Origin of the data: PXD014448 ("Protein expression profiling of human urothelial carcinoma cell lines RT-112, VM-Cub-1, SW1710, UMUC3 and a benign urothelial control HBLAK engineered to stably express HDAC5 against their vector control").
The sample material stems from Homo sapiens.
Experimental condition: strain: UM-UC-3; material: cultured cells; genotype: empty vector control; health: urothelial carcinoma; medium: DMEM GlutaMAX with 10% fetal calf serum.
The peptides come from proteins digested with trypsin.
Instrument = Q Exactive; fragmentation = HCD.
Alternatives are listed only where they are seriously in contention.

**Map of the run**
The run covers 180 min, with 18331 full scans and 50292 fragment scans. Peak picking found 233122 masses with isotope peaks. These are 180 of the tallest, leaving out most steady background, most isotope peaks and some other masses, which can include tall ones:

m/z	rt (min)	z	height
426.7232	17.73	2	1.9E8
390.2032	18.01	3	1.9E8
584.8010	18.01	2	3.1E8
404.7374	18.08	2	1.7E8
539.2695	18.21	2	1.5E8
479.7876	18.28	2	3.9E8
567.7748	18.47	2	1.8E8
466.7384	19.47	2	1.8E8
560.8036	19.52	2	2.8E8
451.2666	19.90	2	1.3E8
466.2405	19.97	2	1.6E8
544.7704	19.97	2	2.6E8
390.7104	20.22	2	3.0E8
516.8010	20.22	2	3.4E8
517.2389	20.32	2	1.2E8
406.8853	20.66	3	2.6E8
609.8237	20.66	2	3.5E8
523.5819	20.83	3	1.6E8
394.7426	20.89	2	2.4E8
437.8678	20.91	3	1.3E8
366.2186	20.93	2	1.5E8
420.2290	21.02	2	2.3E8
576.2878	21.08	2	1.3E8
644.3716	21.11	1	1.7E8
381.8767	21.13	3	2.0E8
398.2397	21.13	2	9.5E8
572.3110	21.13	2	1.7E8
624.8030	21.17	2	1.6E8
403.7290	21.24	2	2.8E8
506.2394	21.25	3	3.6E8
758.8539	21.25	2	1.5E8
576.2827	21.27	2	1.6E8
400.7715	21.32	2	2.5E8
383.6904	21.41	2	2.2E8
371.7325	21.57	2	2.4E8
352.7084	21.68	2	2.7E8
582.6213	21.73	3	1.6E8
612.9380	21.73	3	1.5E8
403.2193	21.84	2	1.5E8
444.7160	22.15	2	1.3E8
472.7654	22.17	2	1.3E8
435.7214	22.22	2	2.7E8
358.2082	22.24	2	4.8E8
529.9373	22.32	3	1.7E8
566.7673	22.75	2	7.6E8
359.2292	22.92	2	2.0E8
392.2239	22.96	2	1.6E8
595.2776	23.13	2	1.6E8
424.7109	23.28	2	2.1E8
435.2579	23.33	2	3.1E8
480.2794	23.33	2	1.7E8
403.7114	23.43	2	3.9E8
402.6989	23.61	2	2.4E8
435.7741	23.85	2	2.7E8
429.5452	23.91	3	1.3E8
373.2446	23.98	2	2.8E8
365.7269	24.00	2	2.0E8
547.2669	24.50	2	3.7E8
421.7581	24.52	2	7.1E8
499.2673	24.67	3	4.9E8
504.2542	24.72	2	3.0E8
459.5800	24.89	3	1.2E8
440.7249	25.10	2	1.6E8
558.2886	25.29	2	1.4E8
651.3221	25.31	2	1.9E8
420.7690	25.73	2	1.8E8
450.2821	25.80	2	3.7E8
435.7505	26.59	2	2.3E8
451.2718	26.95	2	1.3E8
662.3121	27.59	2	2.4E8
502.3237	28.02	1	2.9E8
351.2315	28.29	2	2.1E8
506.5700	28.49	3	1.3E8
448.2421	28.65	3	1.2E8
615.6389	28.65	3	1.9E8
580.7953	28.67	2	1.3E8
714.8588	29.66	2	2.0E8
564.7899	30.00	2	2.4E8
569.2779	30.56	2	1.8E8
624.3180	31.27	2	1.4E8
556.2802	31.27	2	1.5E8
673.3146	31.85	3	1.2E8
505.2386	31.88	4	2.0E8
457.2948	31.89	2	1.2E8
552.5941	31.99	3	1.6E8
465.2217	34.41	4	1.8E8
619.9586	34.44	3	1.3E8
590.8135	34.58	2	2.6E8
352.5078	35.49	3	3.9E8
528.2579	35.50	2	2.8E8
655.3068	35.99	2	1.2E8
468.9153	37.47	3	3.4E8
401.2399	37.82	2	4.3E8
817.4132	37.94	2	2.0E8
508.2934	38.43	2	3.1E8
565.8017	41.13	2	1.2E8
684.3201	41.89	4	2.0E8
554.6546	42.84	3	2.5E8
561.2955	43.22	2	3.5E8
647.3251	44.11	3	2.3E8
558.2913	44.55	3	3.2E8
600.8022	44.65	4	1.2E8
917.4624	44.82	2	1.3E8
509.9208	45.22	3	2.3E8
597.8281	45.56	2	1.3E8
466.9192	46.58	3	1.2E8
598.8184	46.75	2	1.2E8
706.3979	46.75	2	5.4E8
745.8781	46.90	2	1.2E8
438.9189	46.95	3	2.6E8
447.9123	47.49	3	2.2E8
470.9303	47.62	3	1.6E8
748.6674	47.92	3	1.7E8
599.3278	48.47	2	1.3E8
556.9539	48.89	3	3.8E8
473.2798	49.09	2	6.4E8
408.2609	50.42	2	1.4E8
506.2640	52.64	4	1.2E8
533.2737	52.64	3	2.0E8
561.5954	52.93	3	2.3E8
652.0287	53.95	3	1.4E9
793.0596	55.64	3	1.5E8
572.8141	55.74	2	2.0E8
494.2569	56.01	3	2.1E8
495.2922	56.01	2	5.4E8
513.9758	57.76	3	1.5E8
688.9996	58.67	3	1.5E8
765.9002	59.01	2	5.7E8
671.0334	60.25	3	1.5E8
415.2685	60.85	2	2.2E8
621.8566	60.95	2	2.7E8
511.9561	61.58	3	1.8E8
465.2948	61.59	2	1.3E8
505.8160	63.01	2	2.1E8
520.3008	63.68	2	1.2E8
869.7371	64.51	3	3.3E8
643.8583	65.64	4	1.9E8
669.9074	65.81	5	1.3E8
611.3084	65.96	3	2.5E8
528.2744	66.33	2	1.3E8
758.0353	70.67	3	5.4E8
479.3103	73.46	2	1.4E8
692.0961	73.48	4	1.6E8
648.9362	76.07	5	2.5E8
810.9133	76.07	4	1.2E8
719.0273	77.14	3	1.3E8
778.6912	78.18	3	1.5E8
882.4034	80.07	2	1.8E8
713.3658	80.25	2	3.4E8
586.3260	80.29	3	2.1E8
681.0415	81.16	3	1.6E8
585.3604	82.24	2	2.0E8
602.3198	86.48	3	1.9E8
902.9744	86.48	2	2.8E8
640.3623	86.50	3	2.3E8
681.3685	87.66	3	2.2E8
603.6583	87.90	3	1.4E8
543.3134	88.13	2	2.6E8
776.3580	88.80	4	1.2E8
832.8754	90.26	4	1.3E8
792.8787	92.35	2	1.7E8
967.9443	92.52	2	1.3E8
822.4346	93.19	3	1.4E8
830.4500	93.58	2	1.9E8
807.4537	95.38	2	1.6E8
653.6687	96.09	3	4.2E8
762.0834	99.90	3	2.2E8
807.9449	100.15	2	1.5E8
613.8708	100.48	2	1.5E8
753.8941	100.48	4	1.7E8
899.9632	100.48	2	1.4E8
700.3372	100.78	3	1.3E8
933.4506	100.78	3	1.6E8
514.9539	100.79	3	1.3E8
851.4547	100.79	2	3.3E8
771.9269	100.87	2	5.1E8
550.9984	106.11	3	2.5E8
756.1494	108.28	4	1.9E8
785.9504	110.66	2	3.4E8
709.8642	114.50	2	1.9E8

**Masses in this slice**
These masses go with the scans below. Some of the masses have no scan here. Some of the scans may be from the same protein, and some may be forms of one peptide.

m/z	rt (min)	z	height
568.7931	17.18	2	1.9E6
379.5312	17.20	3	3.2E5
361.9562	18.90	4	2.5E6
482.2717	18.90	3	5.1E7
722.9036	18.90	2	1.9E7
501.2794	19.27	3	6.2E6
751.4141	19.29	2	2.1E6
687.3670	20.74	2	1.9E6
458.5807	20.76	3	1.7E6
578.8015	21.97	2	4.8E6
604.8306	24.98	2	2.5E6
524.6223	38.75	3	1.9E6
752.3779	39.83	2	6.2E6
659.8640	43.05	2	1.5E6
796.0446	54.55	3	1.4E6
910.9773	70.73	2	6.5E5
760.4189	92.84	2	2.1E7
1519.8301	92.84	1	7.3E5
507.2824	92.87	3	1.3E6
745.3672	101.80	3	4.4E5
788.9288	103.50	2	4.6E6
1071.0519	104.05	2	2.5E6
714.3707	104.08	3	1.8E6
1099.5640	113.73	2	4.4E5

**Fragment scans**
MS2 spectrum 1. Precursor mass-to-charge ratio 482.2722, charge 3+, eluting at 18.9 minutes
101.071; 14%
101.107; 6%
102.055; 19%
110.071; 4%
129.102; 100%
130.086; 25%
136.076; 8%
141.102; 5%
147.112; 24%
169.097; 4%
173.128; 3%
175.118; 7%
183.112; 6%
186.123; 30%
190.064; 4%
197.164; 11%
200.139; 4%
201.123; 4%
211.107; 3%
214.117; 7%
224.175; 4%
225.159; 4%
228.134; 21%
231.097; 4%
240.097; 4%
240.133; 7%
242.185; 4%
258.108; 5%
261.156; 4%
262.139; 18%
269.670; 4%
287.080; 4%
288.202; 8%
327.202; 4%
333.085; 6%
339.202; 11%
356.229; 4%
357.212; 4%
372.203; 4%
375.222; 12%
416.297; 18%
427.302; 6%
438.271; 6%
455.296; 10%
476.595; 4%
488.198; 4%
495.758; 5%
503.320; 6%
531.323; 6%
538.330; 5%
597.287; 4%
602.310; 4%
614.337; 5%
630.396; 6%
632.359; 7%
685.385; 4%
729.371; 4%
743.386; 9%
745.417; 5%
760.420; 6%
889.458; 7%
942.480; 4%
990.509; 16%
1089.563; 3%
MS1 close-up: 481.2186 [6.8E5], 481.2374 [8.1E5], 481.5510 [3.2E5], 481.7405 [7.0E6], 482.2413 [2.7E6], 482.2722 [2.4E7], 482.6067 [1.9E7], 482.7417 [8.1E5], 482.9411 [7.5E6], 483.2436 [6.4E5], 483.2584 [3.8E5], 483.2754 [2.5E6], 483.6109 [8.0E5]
Peak labels:
* 101.071 = Imm-Q
* 101.107 = a1
* 102.055 = Imm-E
* 129.102 = y1-H2O
* 130.086 = y1-NH3
* 147.112 = y1
* 224.175 = b2-H2O
* 225.159 = b2-NH3
* 242.185 = b2
* 262.139 = y2
* 269.670 = b5-H2O^2
* 327.202 = internal-LNV
* 339.202 = b3-NH3
* 356.229 = b3
* 357.212 = y3-H2O
* 372.203 = y6-NH3^2
* 375.222 = y3
* 427.302 = a4
* 438.271 = b4-NH3
* 455.296 = b4
* 476.595 = precursor-NH3^3
* 488.198 = internal-TEQE
* 495.758 = y8^2
* 503.320 = y4
* 538.330 = b5-H2O
* 602.310 = y10^2
* 632.359 = y5
* 685.385 = b6
* 743.386 = y6-NH3
* 760.420 = y6
* 889.458 = y7
* 942.480 = b8
* 990.509 = y8
* 1089.563 = y9
Match: KLNVTEQEKIDK (0.99)

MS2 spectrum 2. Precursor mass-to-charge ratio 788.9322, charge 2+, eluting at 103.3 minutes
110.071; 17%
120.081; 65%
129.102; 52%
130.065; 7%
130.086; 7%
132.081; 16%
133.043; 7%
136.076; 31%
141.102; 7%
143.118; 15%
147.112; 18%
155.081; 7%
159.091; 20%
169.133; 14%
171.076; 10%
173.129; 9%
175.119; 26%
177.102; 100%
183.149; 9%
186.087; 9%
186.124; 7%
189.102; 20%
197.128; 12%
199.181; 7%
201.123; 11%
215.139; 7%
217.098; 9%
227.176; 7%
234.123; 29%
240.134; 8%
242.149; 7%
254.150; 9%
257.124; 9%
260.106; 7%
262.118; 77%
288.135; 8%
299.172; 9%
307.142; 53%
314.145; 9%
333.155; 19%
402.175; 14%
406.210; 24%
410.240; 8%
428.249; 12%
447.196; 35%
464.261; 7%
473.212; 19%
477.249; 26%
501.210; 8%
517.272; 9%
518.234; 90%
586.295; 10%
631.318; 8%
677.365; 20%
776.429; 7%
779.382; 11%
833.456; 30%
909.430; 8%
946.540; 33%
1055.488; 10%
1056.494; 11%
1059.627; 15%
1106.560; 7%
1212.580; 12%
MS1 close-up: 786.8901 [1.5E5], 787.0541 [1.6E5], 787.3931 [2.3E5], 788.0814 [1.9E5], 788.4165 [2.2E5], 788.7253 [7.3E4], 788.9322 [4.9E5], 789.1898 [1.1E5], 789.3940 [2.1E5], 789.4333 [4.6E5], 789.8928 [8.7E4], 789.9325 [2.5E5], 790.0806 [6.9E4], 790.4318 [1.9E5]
Peak labels:
* 120.081 = Imm-F
* 129.102 = y1-H2O
* 130.086 = y1-NH3
* 133.043 = Imm-C(cam)
* 147.112 = y1
* 173.129 = internal-SL-CO
* 177.102 = a1
* 186.087 = internal-AN
* 199.181 = internal-IL-CO
* 201.123 = internal-SL
* 227.176 = internal-IL
* 234.123 = a2
* 257.124 = internal-ANA
* 260.106 = internal-VC[Carbamidomethyl]
* 262.118 = b2
* 299.172 = internal-NAI
* 307.142 = y2
* 314.145 = internal-GANA
* 333.155 = b3
* 406.210 = y3
* 447.196 = b4
* 477.249 = y4
* 501.210 = b5-NH3
* 518.234 = b5
* 631.318 = b6
* 677.365 = y6
* 776.429 = y7
* 833.456 = y8
* 946.540 = y9
* 1059.627 = y10
Match: [Carbamidomethyl]-FGANAILGVSLAVC[Carbamidomethyl]K (0.75)

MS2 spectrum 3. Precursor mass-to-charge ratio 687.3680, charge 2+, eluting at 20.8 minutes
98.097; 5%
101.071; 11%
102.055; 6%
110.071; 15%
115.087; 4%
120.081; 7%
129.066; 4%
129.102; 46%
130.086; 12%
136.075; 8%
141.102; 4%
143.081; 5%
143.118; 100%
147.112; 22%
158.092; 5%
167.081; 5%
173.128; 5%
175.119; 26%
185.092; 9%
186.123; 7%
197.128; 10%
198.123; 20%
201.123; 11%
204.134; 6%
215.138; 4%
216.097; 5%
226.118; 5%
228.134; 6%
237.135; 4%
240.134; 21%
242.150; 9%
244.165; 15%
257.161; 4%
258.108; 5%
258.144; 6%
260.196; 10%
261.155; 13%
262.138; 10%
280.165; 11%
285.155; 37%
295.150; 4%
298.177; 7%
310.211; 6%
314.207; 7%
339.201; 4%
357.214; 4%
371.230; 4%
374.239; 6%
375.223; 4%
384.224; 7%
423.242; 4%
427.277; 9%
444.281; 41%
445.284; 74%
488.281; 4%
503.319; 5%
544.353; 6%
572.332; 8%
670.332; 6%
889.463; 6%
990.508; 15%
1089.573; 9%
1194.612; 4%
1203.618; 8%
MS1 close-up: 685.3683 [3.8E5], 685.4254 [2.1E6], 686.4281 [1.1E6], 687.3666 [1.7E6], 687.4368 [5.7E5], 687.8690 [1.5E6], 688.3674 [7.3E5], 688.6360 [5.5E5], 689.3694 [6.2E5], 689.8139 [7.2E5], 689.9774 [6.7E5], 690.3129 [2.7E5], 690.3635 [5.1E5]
Compared with scan 1, the neutral mass is about 71.07 Da lighter. The peaks in common include that scan's y1, y2, y3, y4, y7, y8 and y9. Shifted by that mass: scan 1's b3 to 285.155 (b2 here), b4 to 384.224 (b3 here).
Peak labels:
* 101.071 = Imm-Q
* 102.055 = Imm-E
* 129.102 = y1-H2O
* 130.086 = y1-NH3
* 143.118 = a1
* 147.112 = y1
* 257.161 = a2
* 262.138 = y2
* 285.155 = b2
* 357.214 = y3-H2O
* 371.230 = internal-EKI
* 375.223 = y3
* 384.224 = b3
* 503.319 = y4
* 889.463 = y7
* 990.508 = y8
* 1089.573 = y9
* 1203.618 = y10
Match: [Carbamidomethyl]-LNVTEQEKIDK (0.85)

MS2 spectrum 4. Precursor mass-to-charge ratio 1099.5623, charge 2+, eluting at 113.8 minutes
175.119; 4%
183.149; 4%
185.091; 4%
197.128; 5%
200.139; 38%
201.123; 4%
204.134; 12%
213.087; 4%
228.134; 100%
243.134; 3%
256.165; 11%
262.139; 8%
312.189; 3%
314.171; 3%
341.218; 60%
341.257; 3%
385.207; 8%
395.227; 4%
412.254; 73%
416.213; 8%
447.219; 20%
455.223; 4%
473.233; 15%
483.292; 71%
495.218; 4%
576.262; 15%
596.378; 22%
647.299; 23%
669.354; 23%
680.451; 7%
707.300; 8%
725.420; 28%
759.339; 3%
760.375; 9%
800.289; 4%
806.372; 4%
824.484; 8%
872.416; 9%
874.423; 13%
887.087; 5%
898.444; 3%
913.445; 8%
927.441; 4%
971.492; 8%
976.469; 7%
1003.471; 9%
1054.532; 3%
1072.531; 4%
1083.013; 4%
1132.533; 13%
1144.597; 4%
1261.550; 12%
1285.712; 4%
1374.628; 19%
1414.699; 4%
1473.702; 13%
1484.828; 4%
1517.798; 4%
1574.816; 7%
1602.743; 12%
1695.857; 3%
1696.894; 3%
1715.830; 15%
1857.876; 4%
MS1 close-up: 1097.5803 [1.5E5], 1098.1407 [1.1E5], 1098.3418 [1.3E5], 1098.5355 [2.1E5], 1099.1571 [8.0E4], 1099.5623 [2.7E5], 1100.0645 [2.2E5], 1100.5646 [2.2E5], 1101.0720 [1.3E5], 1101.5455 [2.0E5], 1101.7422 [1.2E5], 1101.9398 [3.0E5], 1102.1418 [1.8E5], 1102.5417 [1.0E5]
Peak labels:
* 200.139 = a2
* 228.134 = b2
* 243.134 = internal-LE
* 256.165 = internal-AIA
* 262.139 = y2
* 314.171 = internal-ALE
* 341.218 = b3
* 385.207 = internal-AALE
* 412.254 = b4
* 447.219 = y4
* 483.292 = b5
* 576.262 = y5
* 596.378 = b6
* 647.299 = y6
* 725.420 = b7
* 760.375 = y7
* 824.484 = b8
* 874.423 = y8
* 1003.471 = y9
* 1261.550 = y11
* 1374.628 = y12
* 1473.702 = y13
* 1602.743 = y14
* 1715.830 = y15
Match: [Carbamidomethyl]-VAIAALEVLEEENLAENADK (0.75)

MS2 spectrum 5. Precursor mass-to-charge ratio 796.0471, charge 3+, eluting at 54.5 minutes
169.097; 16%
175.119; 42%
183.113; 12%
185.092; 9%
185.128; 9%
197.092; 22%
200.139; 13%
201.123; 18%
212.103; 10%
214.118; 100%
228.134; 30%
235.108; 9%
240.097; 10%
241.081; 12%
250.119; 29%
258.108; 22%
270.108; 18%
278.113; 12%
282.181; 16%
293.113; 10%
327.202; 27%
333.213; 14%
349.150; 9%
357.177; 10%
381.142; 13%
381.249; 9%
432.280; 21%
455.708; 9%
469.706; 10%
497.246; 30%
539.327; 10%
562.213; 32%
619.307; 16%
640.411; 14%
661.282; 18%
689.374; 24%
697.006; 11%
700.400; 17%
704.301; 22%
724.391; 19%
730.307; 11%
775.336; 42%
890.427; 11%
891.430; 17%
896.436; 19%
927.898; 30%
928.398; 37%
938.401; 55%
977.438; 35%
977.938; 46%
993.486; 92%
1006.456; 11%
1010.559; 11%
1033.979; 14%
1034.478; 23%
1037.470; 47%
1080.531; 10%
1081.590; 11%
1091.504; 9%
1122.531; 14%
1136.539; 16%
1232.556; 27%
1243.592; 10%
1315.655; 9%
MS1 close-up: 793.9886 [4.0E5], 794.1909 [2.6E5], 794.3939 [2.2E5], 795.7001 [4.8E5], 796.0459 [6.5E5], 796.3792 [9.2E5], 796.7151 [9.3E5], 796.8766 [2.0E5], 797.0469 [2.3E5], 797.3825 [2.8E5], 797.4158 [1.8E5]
Peak labels:
* 228.134 = internal-GVA
* 270.108 = internal-PGD
* 327.202 = internal-VVQ
* 333.213 = y3
* 357.177 = internal-VQE
* 432.280 = y4
* 469.706 = b9^2
* 497.246 = y9^2
* 562.213 = internal-PGDYE
* 661.282 = internal-PGDYEV
* 704.301 = b7
* 724.391 = y6
* 775.336 = b8
* 896.436 = y8
* 938.401 = b9
* 993.486 = y9
* 1034.478 = y19-H2O^2
* 1037.470 = b10
* 1122.531 = y10
* 1136.539 = b11
Match: KDGSC[Carbamidomethyl]GVAYVVQEPGDYEVSVK (0.99)

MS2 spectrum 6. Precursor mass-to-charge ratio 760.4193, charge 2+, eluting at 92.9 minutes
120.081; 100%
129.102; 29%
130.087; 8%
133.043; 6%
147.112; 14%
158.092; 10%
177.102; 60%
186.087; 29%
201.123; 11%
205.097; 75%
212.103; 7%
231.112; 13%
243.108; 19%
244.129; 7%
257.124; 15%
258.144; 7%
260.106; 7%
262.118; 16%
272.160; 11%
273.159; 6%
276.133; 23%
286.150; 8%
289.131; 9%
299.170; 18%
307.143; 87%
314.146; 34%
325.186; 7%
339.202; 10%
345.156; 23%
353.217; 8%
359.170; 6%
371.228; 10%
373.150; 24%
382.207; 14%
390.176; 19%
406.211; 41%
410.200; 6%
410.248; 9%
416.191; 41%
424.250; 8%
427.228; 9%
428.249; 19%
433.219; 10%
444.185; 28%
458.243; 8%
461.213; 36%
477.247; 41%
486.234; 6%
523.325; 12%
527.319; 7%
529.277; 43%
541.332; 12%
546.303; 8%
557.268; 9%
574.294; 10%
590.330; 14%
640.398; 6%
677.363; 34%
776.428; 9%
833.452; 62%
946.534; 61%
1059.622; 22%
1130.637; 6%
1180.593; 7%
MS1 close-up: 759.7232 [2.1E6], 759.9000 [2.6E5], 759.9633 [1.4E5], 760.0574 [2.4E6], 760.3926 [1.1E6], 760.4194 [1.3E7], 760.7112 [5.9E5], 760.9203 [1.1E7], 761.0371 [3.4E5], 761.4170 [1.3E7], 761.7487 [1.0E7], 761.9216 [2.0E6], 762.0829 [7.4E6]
Peak labels:
* 120.081 = Imm-F
* 129.102 = y1-H2O
* 130.087 = y1-NH3
* 133.043 = Imm-C(cam)
* 147.112 = y1
* 158.092 = internal-AN-CO
* 177.102 = a2
* 186.087 = internal-AN
* 201.123 = internal-SL
* 205.097 = b2
* 243.108 = internal-GAN
* 244.129 = internal-GVS
* 257.124 = internal-ANA
* 260.106 = internal-VC[Carbamidomethyl]
* 272.160 = internal-SLA
* 276.133 = b3
* 289.131 = y2-H2O
* 299.170 = internal-NAI
* 307.143 = y2
* 314.146 = internal-GANA
* 371.228 = internal-VSLA
* 373.150 = b4-NH3
* 390.176 = b4
* 406.211 = y3
* 433.219 = a5
* 444.185 = b5-NH3
* 461.213 = b5
* 477.247 = y4
* 546.303 = a6
* 557.268 = b6-NH3
* 574.294 = b6
* 590.330 = y5
* 677.363 = y6
* 776.428 = y7
* 833.452 = y8
* 946.534 = y9
* 1059.622 = y10
Match: FGANAILGVSLAVC[Carbamidomethyl]K (0.99)

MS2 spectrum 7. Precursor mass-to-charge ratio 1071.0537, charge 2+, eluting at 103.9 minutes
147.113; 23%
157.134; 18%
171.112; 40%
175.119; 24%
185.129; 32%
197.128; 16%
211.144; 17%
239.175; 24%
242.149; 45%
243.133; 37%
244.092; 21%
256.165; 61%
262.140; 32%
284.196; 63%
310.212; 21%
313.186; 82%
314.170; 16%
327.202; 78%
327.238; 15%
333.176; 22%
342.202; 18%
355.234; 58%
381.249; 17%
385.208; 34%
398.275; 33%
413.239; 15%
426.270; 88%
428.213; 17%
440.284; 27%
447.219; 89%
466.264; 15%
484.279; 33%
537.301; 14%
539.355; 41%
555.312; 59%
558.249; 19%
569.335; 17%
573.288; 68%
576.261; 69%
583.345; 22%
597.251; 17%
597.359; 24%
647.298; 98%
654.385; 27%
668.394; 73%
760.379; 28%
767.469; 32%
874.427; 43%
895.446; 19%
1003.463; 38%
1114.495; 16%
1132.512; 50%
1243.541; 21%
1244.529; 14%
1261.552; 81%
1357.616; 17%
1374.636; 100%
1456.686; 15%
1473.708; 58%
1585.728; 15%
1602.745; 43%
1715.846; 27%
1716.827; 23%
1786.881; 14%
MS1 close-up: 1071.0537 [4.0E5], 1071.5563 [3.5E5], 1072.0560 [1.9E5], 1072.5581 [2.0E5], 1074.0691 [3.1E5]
Peak labels:
* 147.113 = y1
* 157.134 = internal-AI-CO
* 171.112 = b2
* 185.129 = internal-AI
* 243.133 = internal-LE
* 244.092 = internal-EN
* 256.165 = internal-AIA
* 262.140 = y2
* 284.196 = b3
* 314.170 = internal-ALE
* 327.202 = internal-AIAA
* 327.238 = a4
* 333.176 = y3
* 342.202 = internal-LEV
* 355.234 = b4
* 385.208 = internal-AALE
* 398.275 = a5
* 413.239 = internal-ALEV
* 426.270 = b5
* 428.213 = internal-ENLA
* 447.219 = y4
* 539.355 = b6
* 558.249 = y5-H2O
* 576.261 = y5
* 647.298 = y6
* 668.394 = b7
* 760.379 = y7
* 767.469 = b8
* 874.427 = y8
* 1003.463 = y9
* 1114.495 = y10-H2O
* 1132.512 = y10
* 1243.541 = y11-H2O
* 1244.529 = y11-NH3
* 1261.552 = y11
* 1357.616 = y12-NH3
* 1374.636 = y12
* 1456.686 = y13-NH3
* 1473.708 = y13
* 1585.728 = y14-NH3
* 1602.745 = y14
* 1715.846 = y15
* 1786.881 = y16
Match: VAIAALEVLEEENLAENADK (0.99)

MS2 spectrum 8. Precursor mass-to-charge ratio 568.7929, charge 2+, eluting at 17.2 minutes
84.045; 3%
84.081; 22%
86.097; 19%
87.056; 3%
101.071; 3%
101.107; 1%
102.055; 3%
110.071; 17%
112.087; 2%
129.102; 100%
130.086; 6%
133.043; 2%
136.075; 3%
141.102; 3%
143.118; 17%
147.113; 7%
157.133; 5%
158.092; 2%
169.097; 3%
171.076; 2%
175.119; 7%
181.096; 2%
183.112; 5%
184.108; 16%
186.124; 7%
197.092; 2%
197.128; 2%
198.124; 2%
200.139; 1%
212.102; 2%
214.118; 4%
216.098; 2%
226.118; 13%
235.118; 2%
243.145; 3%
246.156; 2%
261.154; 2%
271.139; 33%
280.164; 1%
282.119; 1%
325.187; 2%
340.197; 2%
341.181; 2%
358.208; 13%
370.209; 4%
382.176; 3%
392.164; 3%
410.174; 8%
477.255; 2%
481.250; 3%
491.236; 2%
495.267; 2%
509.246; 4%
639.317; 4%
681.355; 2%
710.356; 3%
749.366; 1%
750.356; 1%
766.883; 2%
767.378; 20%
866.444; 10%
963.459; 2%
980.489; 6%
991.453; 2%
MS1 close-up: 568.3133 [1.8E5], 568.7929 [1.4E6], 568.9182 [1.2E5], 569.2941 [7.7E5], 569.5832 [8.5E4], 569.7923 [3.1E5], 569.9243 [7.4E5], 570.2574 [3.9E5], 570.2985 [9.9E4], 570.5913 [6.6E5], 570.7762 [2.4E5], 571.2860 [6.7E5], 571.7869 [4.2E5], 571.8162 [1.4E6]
Peak labels:
* 84.081 = Imm-K-NH3
* 87.056 = Imm-N
* 101.107 = Imm-K
* 110.071 = Imm-H
* 129.102 = a1
* 130.086 = y1-NH3
* 147.113 = y1
* 184.108 = internal-PN-CO
* 186.124 = internal-NV-CO
* 212.102 = internal-PN
* 214.118 = internal-NV
* 216.098 = internal-AGS
* 235.118 = internal-HP
* 243.145 = a2
* 261.154 = y2
* 271.139 = b2
* 282.119 = internal-GSH
* 340.197 = y3-H2O
* 341.181 = y3-NH3
* 358.208 = y3
* 370.209 = b3
* 477.255 = y4-H2O
* 495.267 = y4
* 639.317 = y6
* 710.356 = y7
* 749.366 = y8-H2O
* 750.356 = y8-NH3
* 767.378 = y8
* 866.444 = y9
* 963.459 = y10-NH3
* 980.489 = y10
Match: [Carbamidomethyl]-VNVGAGSHPNK (0.90)

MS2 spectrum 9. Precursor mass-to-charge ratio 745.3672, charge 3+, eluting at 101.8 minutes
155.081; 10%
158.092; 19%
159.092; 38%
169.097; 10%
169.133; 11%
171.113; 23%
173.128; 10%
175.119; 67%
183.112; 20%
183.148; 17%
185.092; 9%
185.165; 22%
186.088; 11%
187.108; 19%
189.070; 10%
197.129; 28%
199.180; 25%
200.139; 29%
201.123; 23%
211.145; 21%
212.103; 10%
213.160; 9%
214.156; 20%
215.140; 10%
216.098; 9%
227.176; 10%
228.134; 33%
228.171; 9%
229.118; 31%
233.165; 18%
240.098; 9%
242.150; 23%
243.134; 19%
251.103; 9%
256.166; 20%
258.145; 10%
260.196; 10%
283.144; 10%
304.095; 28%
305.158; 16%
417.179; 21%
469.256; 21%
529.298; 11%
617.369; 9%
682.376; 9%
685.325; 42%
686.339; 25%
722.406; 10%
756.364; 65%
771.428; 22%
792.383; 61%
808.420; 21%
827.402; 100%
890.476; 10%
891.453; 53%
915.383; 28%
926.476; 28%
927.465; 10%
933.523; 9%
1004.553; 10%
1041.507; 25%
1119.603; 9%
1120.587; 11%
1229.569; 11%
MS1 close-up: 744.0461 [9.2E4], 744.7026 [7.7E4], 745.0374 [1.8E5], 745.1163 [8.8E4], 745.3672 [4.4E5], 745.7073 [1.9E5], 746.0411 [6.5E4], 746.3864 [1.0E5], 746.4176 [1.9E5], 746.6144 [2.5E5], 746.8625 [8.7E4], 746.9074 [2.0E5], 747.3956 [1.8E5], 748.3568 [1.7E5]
Peak labels:
* 158.092 = y1-NH3
* 175.119 = y1
* 242.150 = internal-VAA
* 305.158 = y2-NH3
* 417.179 = b4-H2O
* 469.256 = y3
* 685.325 = y5
* 756.364 = y6
* 827.402 = y7
* 891.453 = y16-H2O^2
* 926.476 = y8
* 1041.507 = y9
Match: [Acetyl]-AGYTDKVVIGM[Oxidation]DVAASEFFR (0.35)

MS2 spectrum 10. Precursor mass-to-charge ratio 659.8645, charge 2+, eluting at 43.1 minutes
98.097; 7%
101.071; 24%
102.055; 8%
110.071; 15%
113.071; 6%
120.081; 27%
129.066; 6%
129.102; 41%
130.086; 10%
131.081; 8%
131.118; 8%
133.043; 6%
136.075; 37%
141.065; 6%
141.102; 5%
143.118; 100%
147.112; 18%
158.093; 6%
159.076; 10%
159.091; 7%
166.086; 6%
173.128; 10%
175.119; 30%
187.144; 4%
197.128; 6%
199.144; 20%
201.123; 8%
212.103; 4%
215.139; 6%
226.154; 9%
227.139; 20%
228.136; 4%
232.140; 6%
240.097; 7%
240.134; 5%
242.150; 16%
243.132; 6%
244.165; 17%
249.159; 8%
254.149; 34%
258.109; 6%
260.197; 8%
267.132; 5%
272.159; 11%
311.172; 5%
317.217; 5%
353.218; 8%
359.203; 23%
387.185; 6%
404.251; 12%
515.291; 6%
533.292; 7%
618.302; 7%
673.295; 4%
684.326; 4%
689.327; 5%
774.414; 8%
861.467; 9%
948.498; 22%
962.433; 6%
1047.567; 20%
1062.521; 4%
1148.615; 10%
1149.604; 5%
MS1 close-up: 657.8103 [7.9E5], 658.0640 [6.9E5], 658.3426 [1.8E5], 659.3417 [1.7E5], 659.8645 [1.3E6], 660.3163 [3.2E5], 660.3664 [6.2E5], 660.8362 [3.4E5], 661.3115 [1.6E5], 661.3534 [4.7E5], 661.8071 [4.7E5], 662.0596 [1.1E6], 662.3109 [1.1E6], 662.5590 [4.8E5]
Peak labels:
* 101.071 = Imm-Q
* 102.055 = Imm-E
* 129.102 = y1-H2O
* 130.086 = y1-NH3
* 143.118 = a1
* 147.112 = y1
* 244.165 = a2
* 254.149 = b2-H2O
* 260.197 = y2
* 272.159 = b2
* 317.217 = y3
* 353.218 = b3-H2O
* 387.185 = internal-ESGL
* 404.251 = y4
* 533.292 = y5
* 861.467 = y8
* 948.498 = y9
* 1047.567 = y10
* 1148.615 = y11
Match: [Carbamidomethyl]-LTVSSLQESGLK (0.85)

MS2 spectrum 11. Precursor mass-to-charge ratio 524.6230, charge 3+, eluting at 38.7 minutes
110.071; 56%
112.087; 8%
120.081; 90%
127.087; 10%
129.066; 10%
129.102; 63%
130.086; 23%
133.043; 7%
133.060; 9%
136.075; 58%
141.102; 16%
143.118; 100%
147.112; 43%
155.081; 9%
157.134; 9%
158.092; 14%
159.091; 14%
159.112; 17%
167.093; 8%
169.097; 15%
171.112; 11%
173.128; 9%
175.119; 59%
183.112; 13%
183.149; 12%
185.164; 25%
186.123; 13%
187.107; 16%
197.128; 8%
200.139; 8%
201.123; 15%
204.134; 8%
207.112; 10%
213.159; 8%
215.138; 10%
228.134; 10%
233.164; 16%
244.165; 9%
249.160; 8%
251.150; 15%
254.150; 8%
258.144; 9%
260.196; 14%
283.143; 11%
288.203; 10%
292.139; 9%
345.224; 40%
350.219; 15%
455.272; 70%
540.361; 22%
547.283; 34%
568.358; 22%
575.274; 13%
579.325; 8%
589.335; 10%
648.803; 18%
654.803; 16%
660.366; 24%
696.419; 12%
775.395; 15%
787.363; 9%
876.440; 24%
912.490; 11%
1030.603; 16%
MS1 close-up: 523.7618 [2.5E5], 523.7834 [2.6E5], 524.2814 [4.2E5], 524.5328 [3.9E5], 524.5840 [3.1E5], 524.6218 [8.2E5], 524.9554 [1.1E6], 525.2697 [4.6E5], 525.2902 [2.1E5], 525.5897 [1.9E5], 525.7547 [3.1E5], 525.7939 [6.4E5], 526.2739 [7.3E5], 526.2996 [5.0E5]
Peak labels:
* 112.087 = Imm-R-NH3
* 127.087 = b2-NH3^2
* 158.092 = y1-NH3
* 175.119 = y1
* 288.203 = y2
* 345.224 = y3
* 455.272 = b4
* 540.361 = a5
* 547.283 = y5
* 568.358 = b5
* 660.366 = y6
* 696.419 = b6
* 775.395 = y7
* 876.440 = y8
* 912.490 = b8
Match: RIANLQTDLSDGLR (0.99)

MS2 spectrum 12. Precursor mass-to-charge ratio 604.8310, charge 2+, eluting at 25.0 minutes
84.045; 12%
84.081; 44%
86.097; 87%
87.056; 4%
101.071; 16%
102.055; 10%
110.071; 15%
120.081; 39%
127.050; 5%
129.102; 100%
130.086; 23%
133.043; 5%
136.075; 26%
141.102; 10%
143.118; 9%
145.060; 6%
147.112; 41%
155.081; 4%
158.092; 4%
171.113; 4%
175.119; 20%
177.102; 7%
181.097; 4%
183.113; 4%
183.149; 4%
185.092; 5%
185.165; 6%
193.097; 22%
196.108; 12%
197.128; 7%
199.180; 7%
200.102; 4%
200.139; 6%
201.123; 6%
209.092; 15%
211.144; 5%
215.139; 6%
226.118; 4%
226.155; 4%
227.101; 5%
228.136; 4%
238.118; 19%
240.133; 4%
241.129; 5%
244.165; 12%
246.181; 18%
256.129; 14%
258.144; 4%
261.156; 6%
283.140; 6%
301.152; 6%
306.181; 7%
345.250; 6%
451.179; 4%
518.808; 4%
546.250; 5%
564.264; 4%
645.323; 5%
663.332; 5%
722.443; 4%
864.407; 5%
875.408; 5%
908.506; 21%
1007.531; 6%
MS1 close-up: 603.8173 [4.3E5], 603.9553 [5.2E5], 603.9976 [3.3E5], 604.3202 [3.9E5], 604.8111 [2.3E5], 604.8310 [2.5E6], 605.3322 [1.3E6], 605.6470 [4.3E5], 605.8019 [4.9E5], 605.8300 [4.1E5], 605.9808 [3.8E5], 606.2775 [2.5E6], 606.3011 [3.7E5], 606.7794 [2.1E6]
Peak labels:
* 84.045 = Imm-E-H2O
* 84.081 = Imm-K-NH3
* 86.097 = Imm-L/I
* 102.055 = Imm-E
* 129.102 = y1-H2O
* 130.086 = y1-NH3
* 136.075 = Imm-Y
* 145.060 = a1
* 147.112 = y1
* 246.181 = y2
* 283.140 = b2-H2O
* 301.152 = b2
* 345.250 = y3
* 451.179 = internal-GEYT
* 518.808 = y9^2
* 722.443 = y6
* 864.407 = b7
* 908.506 = y8
Match: [Carbamidomethyl]-DKGEYTLVVK (0.60) or DKGE[Carbamidomethyl]YTLVVK (0.05)
Localization is not certain.

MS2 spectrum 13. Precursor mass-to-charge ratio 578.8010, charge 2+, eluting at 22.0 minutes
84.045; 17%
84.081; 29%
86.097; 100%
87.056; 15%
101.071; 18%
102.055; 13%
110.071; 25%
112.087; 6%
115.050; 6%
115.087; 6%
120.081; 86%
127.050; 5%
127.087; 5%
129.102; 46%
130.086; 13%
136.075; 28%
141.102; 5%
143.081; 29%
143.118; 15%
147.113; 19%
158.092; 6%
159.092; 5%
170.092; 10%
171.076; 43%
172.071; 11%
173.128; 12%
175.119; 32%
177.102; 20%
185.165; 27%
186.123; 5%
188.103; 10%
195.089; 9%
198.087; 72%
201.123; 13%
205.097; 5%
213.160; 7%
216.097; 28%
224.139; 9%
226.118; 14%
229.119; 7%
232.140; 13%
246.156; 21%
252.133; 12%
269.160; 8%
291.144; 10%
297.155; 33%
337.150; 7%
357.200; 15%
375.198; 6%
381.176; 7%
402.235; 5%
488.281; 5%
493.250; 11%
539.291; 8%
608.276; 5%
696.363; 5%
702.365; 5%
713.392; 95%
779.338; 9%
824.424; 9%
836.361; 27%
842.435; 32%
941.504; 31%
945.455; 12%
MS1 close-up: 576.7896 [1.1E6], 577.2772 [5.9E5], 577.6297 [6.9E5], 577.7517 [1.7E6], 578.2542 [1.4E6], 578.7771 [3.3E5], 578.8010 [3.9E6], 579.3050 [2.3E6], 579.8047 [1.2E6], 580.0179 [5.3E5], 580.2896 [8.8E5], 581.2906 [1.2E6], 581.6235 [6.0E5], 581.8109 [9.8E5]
Peak labels:
* 84.045 = Imm-E-H2O
* 86.097 = Imm-L/I
* 87.056 = a1
* 101.071 = Imm-Q
* 102.055 = Imm-E
* 112.087 = Imm-R-NH3
* 115.050 = b1
* 158.092 = y1-NH3
* 173.128 = internal-TV-CO
* 175.119 = y1
* 188.103 = a2
* 198.087 = b2-H2O
* 201.123 = internal-TV
* 216.097 = b2
* 226.118 = internal-PQ
* 229.119 = internal-VE
* 246.156 = y2
* 297.155 = b3-H2O
* 357.200 = y6^2
* 375.198 = y3
* 488.281 = y4
* 696.363 = y6-NH3
* 713.392 = y6
* 824.424 = y7-H2O
* 842.435 = y7
* 941.504 = y8
Match: [Carbamidomethyl]-GTVEPQLEAR (0.85)

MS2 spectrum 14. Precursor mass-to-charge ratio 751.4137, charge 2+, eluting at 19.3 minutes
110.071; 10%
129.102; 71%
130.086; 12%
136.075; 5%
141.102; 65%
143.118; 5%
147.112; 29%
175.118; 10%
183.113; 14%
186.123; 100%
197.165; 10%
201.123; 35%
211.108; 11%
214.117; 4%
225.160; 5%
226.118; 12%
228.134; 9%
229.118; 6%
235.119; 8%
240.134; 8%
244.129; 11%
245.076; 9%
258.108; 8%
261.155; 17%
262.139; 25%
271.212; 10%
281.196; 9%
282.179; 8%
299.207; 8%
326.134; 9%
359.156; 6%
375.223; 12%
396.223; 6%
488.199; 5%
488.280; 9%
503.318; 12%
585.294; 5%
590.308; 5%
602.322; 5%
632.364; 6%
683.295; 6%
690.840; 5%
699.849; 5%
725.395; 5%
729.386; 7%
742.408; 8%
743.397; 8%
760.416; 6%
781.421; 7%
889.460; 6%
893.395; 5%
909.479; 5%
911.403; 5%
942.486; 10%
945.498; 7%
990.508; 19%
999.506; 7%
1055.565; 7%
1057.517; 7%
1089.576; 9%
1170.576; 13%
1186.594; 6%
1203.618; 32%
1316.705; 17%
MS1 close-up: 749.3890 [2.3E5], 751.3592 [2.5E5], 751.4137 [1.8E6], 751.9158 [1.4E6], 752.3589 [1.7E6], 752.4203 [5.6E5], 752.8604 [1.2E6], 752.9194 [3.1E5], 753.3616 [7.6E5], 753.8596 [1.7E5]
Relative to scan 1, the neutral mass is about 57.02 Da heavier. Shared peaks include scan 1's y2, y3, y4, y5, y6, y7, y8 and y9. Shifted by that mass: that scan's b2 to 299.207, b6 to 742.408, b8 to 999.506.
Peak labels:
* 129.102 = y1-H2O
* 130.086 = y1-NH3
* 147.112 = y1
* 183.113 = internal-VT-H2O
* 186.123 = b1
* 201.123 = internal-VT
* 214.117 = internal-NV
* 228.134 = internal-LN
* 229.118 = internal-ID
* 244.129 = y2-H2O
* 258.108 = internal-EQ
* 262.139 = y2
* 271.212 = a2
* 281.196 = b2-H2O
* 282.179 = b2-NH3
* 299.207 = b2
* 359.156 = internal-TEQ
* 375.223 = y3
* 396.223 = b3-NH3
* 488.199 = internal-TEQE
* 503.318 = y4
* 632.364 = y5
* 742.408 = b6
* 743.397 = y6-NH3
* 760.416 = y6
* 889.460 = y7
* 990.508 = y8
* 999.506 = b8
* 1089.576 = y9
* 1186.594 = y10-NH3
* 1203.618 = y10
* 1316.705 = y11
Match: [Carbamidomethyl]-KLNVTEQEKIDK (0.85) or K[Carbamidomethyl]LNVTEQEKIDK (0.05)
Localization is not certain.

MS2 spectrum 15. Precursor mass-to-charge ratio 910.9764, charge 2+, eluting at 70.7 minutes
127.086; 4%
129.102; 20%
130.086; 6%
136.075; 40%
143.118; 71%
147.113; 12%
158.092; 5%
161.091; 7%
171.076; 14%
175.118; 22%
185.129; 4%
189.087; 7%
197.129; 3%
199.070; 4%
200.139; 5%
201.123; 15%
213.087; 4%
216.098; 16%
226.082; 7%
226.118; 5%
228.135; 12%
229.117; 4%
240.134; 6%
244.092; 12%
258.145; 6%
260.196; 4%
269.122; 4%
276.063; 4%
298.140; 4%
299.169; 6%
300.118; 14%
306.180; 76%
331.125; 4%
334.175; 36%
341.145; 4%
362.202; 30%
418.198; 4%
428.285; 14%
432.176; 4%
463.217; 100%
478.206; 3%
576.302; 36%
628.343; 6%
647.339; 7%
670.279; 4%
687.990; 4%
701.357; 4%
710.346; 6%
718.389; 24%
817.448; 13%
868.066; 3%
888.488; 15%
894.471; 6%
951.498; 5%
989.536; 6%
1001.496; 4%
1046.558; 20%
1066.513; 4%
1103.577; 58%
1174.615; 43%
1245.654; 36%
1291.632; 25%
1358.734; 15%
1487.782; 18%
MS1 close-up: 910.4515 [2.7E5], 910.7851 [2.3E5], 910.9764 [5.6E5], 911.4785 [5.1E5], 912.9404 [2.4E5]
Peak labels:
* 136.075 = Imm-Y
* 143.118 = a1
* 158.092 = y1-NH3
* 175.118 = y1
* 185.129 = internal-LA
* 200.139 = internal-LN-CO
* 216.098 = internal-NT
* 228.135 = internal-LN
* 240.134 = internal-VGT-H2O
* 258.145 = internal-VGT
* 306.180 = a2
* 334.175 = b2
* 463.217 = b3
* 576.302 = b4
* 647.339 = b5
* 701.357 = y7-NH3
* 817.448 = y8
* 888.488 = y9
* 989.536 = y10
* 1046.558 = y11
* 1103.577 = b11
* 1174.615 = y13
* 1245.654 = y14
* 1358.734 = y15
* 1487.782 = y16
Match: [Carbamidomethyl]-IYELAAGGTAVGTGLNTR (0.70)

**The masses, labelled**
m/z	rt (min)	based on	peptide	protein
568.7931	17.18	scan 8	[Carbamidomethyl]-VNVGAGSHPNK	FLNA
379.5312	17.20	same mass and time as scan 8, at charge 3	[Carbamidomethyl]-VNVGAGSHPNK	FLNA
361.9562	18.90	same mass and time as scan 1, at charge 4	KLNVTEQEKIDK	ENO1
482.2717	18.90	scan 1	KLNVTEQEKIDK	ENO1
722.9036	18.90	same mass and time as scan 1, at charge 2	KLNVTEQEKIDK	ENO1
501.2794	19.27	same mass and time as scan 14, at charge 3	[Carbamidomethyl]-KLNVTEQEKIDK (site uncertain)	ENO1
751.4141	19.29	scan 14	[Carbamidomethyl]-KLNVTEQEKIDK (site uncertain)	ENO1
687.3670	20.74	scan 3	[Carbamidomethyl]-LNVTEQEKIDK	ENO1
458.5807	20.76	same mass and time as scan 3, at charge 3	[Carbamidomethyl]-LNVTEQEKIDK	ENO1
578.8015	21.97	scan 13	[Carbamidomethyl]-GTVEPQLEAR	FLNA
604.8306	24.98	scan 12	[Carbamidomethyl]-DKGEYTLVVK (uncertain)	FLNA, if the peptide is right
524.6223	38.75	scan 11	RIANLQTDLSDGLR	FLNA
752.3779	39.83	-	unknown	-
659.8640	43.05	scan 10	[Carbamidomethyl]-LTVSSLQESGLK	FLNA
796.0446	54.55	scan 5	KDGSC[Carbamidomethyl]GVAYVVQEPGDYEVSVK	FLNA
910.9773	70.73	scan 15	[Carbamidomethyl]-IYELAAGGTAVGTGLNTR (uncertain)	FH, if the peptide is right
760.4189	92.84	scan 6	FGANAILGVSLAVC[Carbamidomethyl]K	ENO1 (or a close relative)
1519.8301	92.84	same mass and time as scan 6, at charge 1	FGANAILGVSLAVC[Carbamidomethyl]K	ENO1 (or a close relative)
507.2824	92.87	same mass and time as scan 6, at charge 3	FGANAILGVSLAVC[Carbamidomethyl]K	ENO1 (or a close relative)
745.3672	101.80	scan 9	[Acetyl]-AGYTDKVVIGM[Oxidation]DVAASEFFR (only a guess)	ENO1, if the peptide is right
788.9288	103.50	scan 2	[Carbamidomethyl]-FGANAILGVSLAVC[Carbamidomethyl]K (uncertain)	ENO1 (or a close relative), if the peptide is right
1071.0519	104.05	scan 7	VAIAALEVLEEENLAENADK	OAT
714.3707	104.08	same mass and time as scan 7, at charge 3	VAIAALEVLEEENLAENADK	OAT
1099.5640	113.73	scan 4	[Carbamidomethyl]-VAIAALEVLEEENLAENADK (uncertain)	OAT, if the peptide is right

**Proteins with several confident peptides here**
- Scans 1, 3, 6 and 14: 3 peptides of Alpha-enolase (ENO1, P06733). These scans cover residues 81-92 and 106-120 of its 434 residues. 1 of the peptides could also come from a close relative. Scans 2 and 9 may belong here too.
- Scans 5, 8, 10, 11 and 13: 5 peptides of Filamin-A (FLNA, P21333). These scans cover residues 63-76, 428-437, 761-771, 2289-2310 and 2335-2346 of its 2647 residues. Scan 12 may belong here too.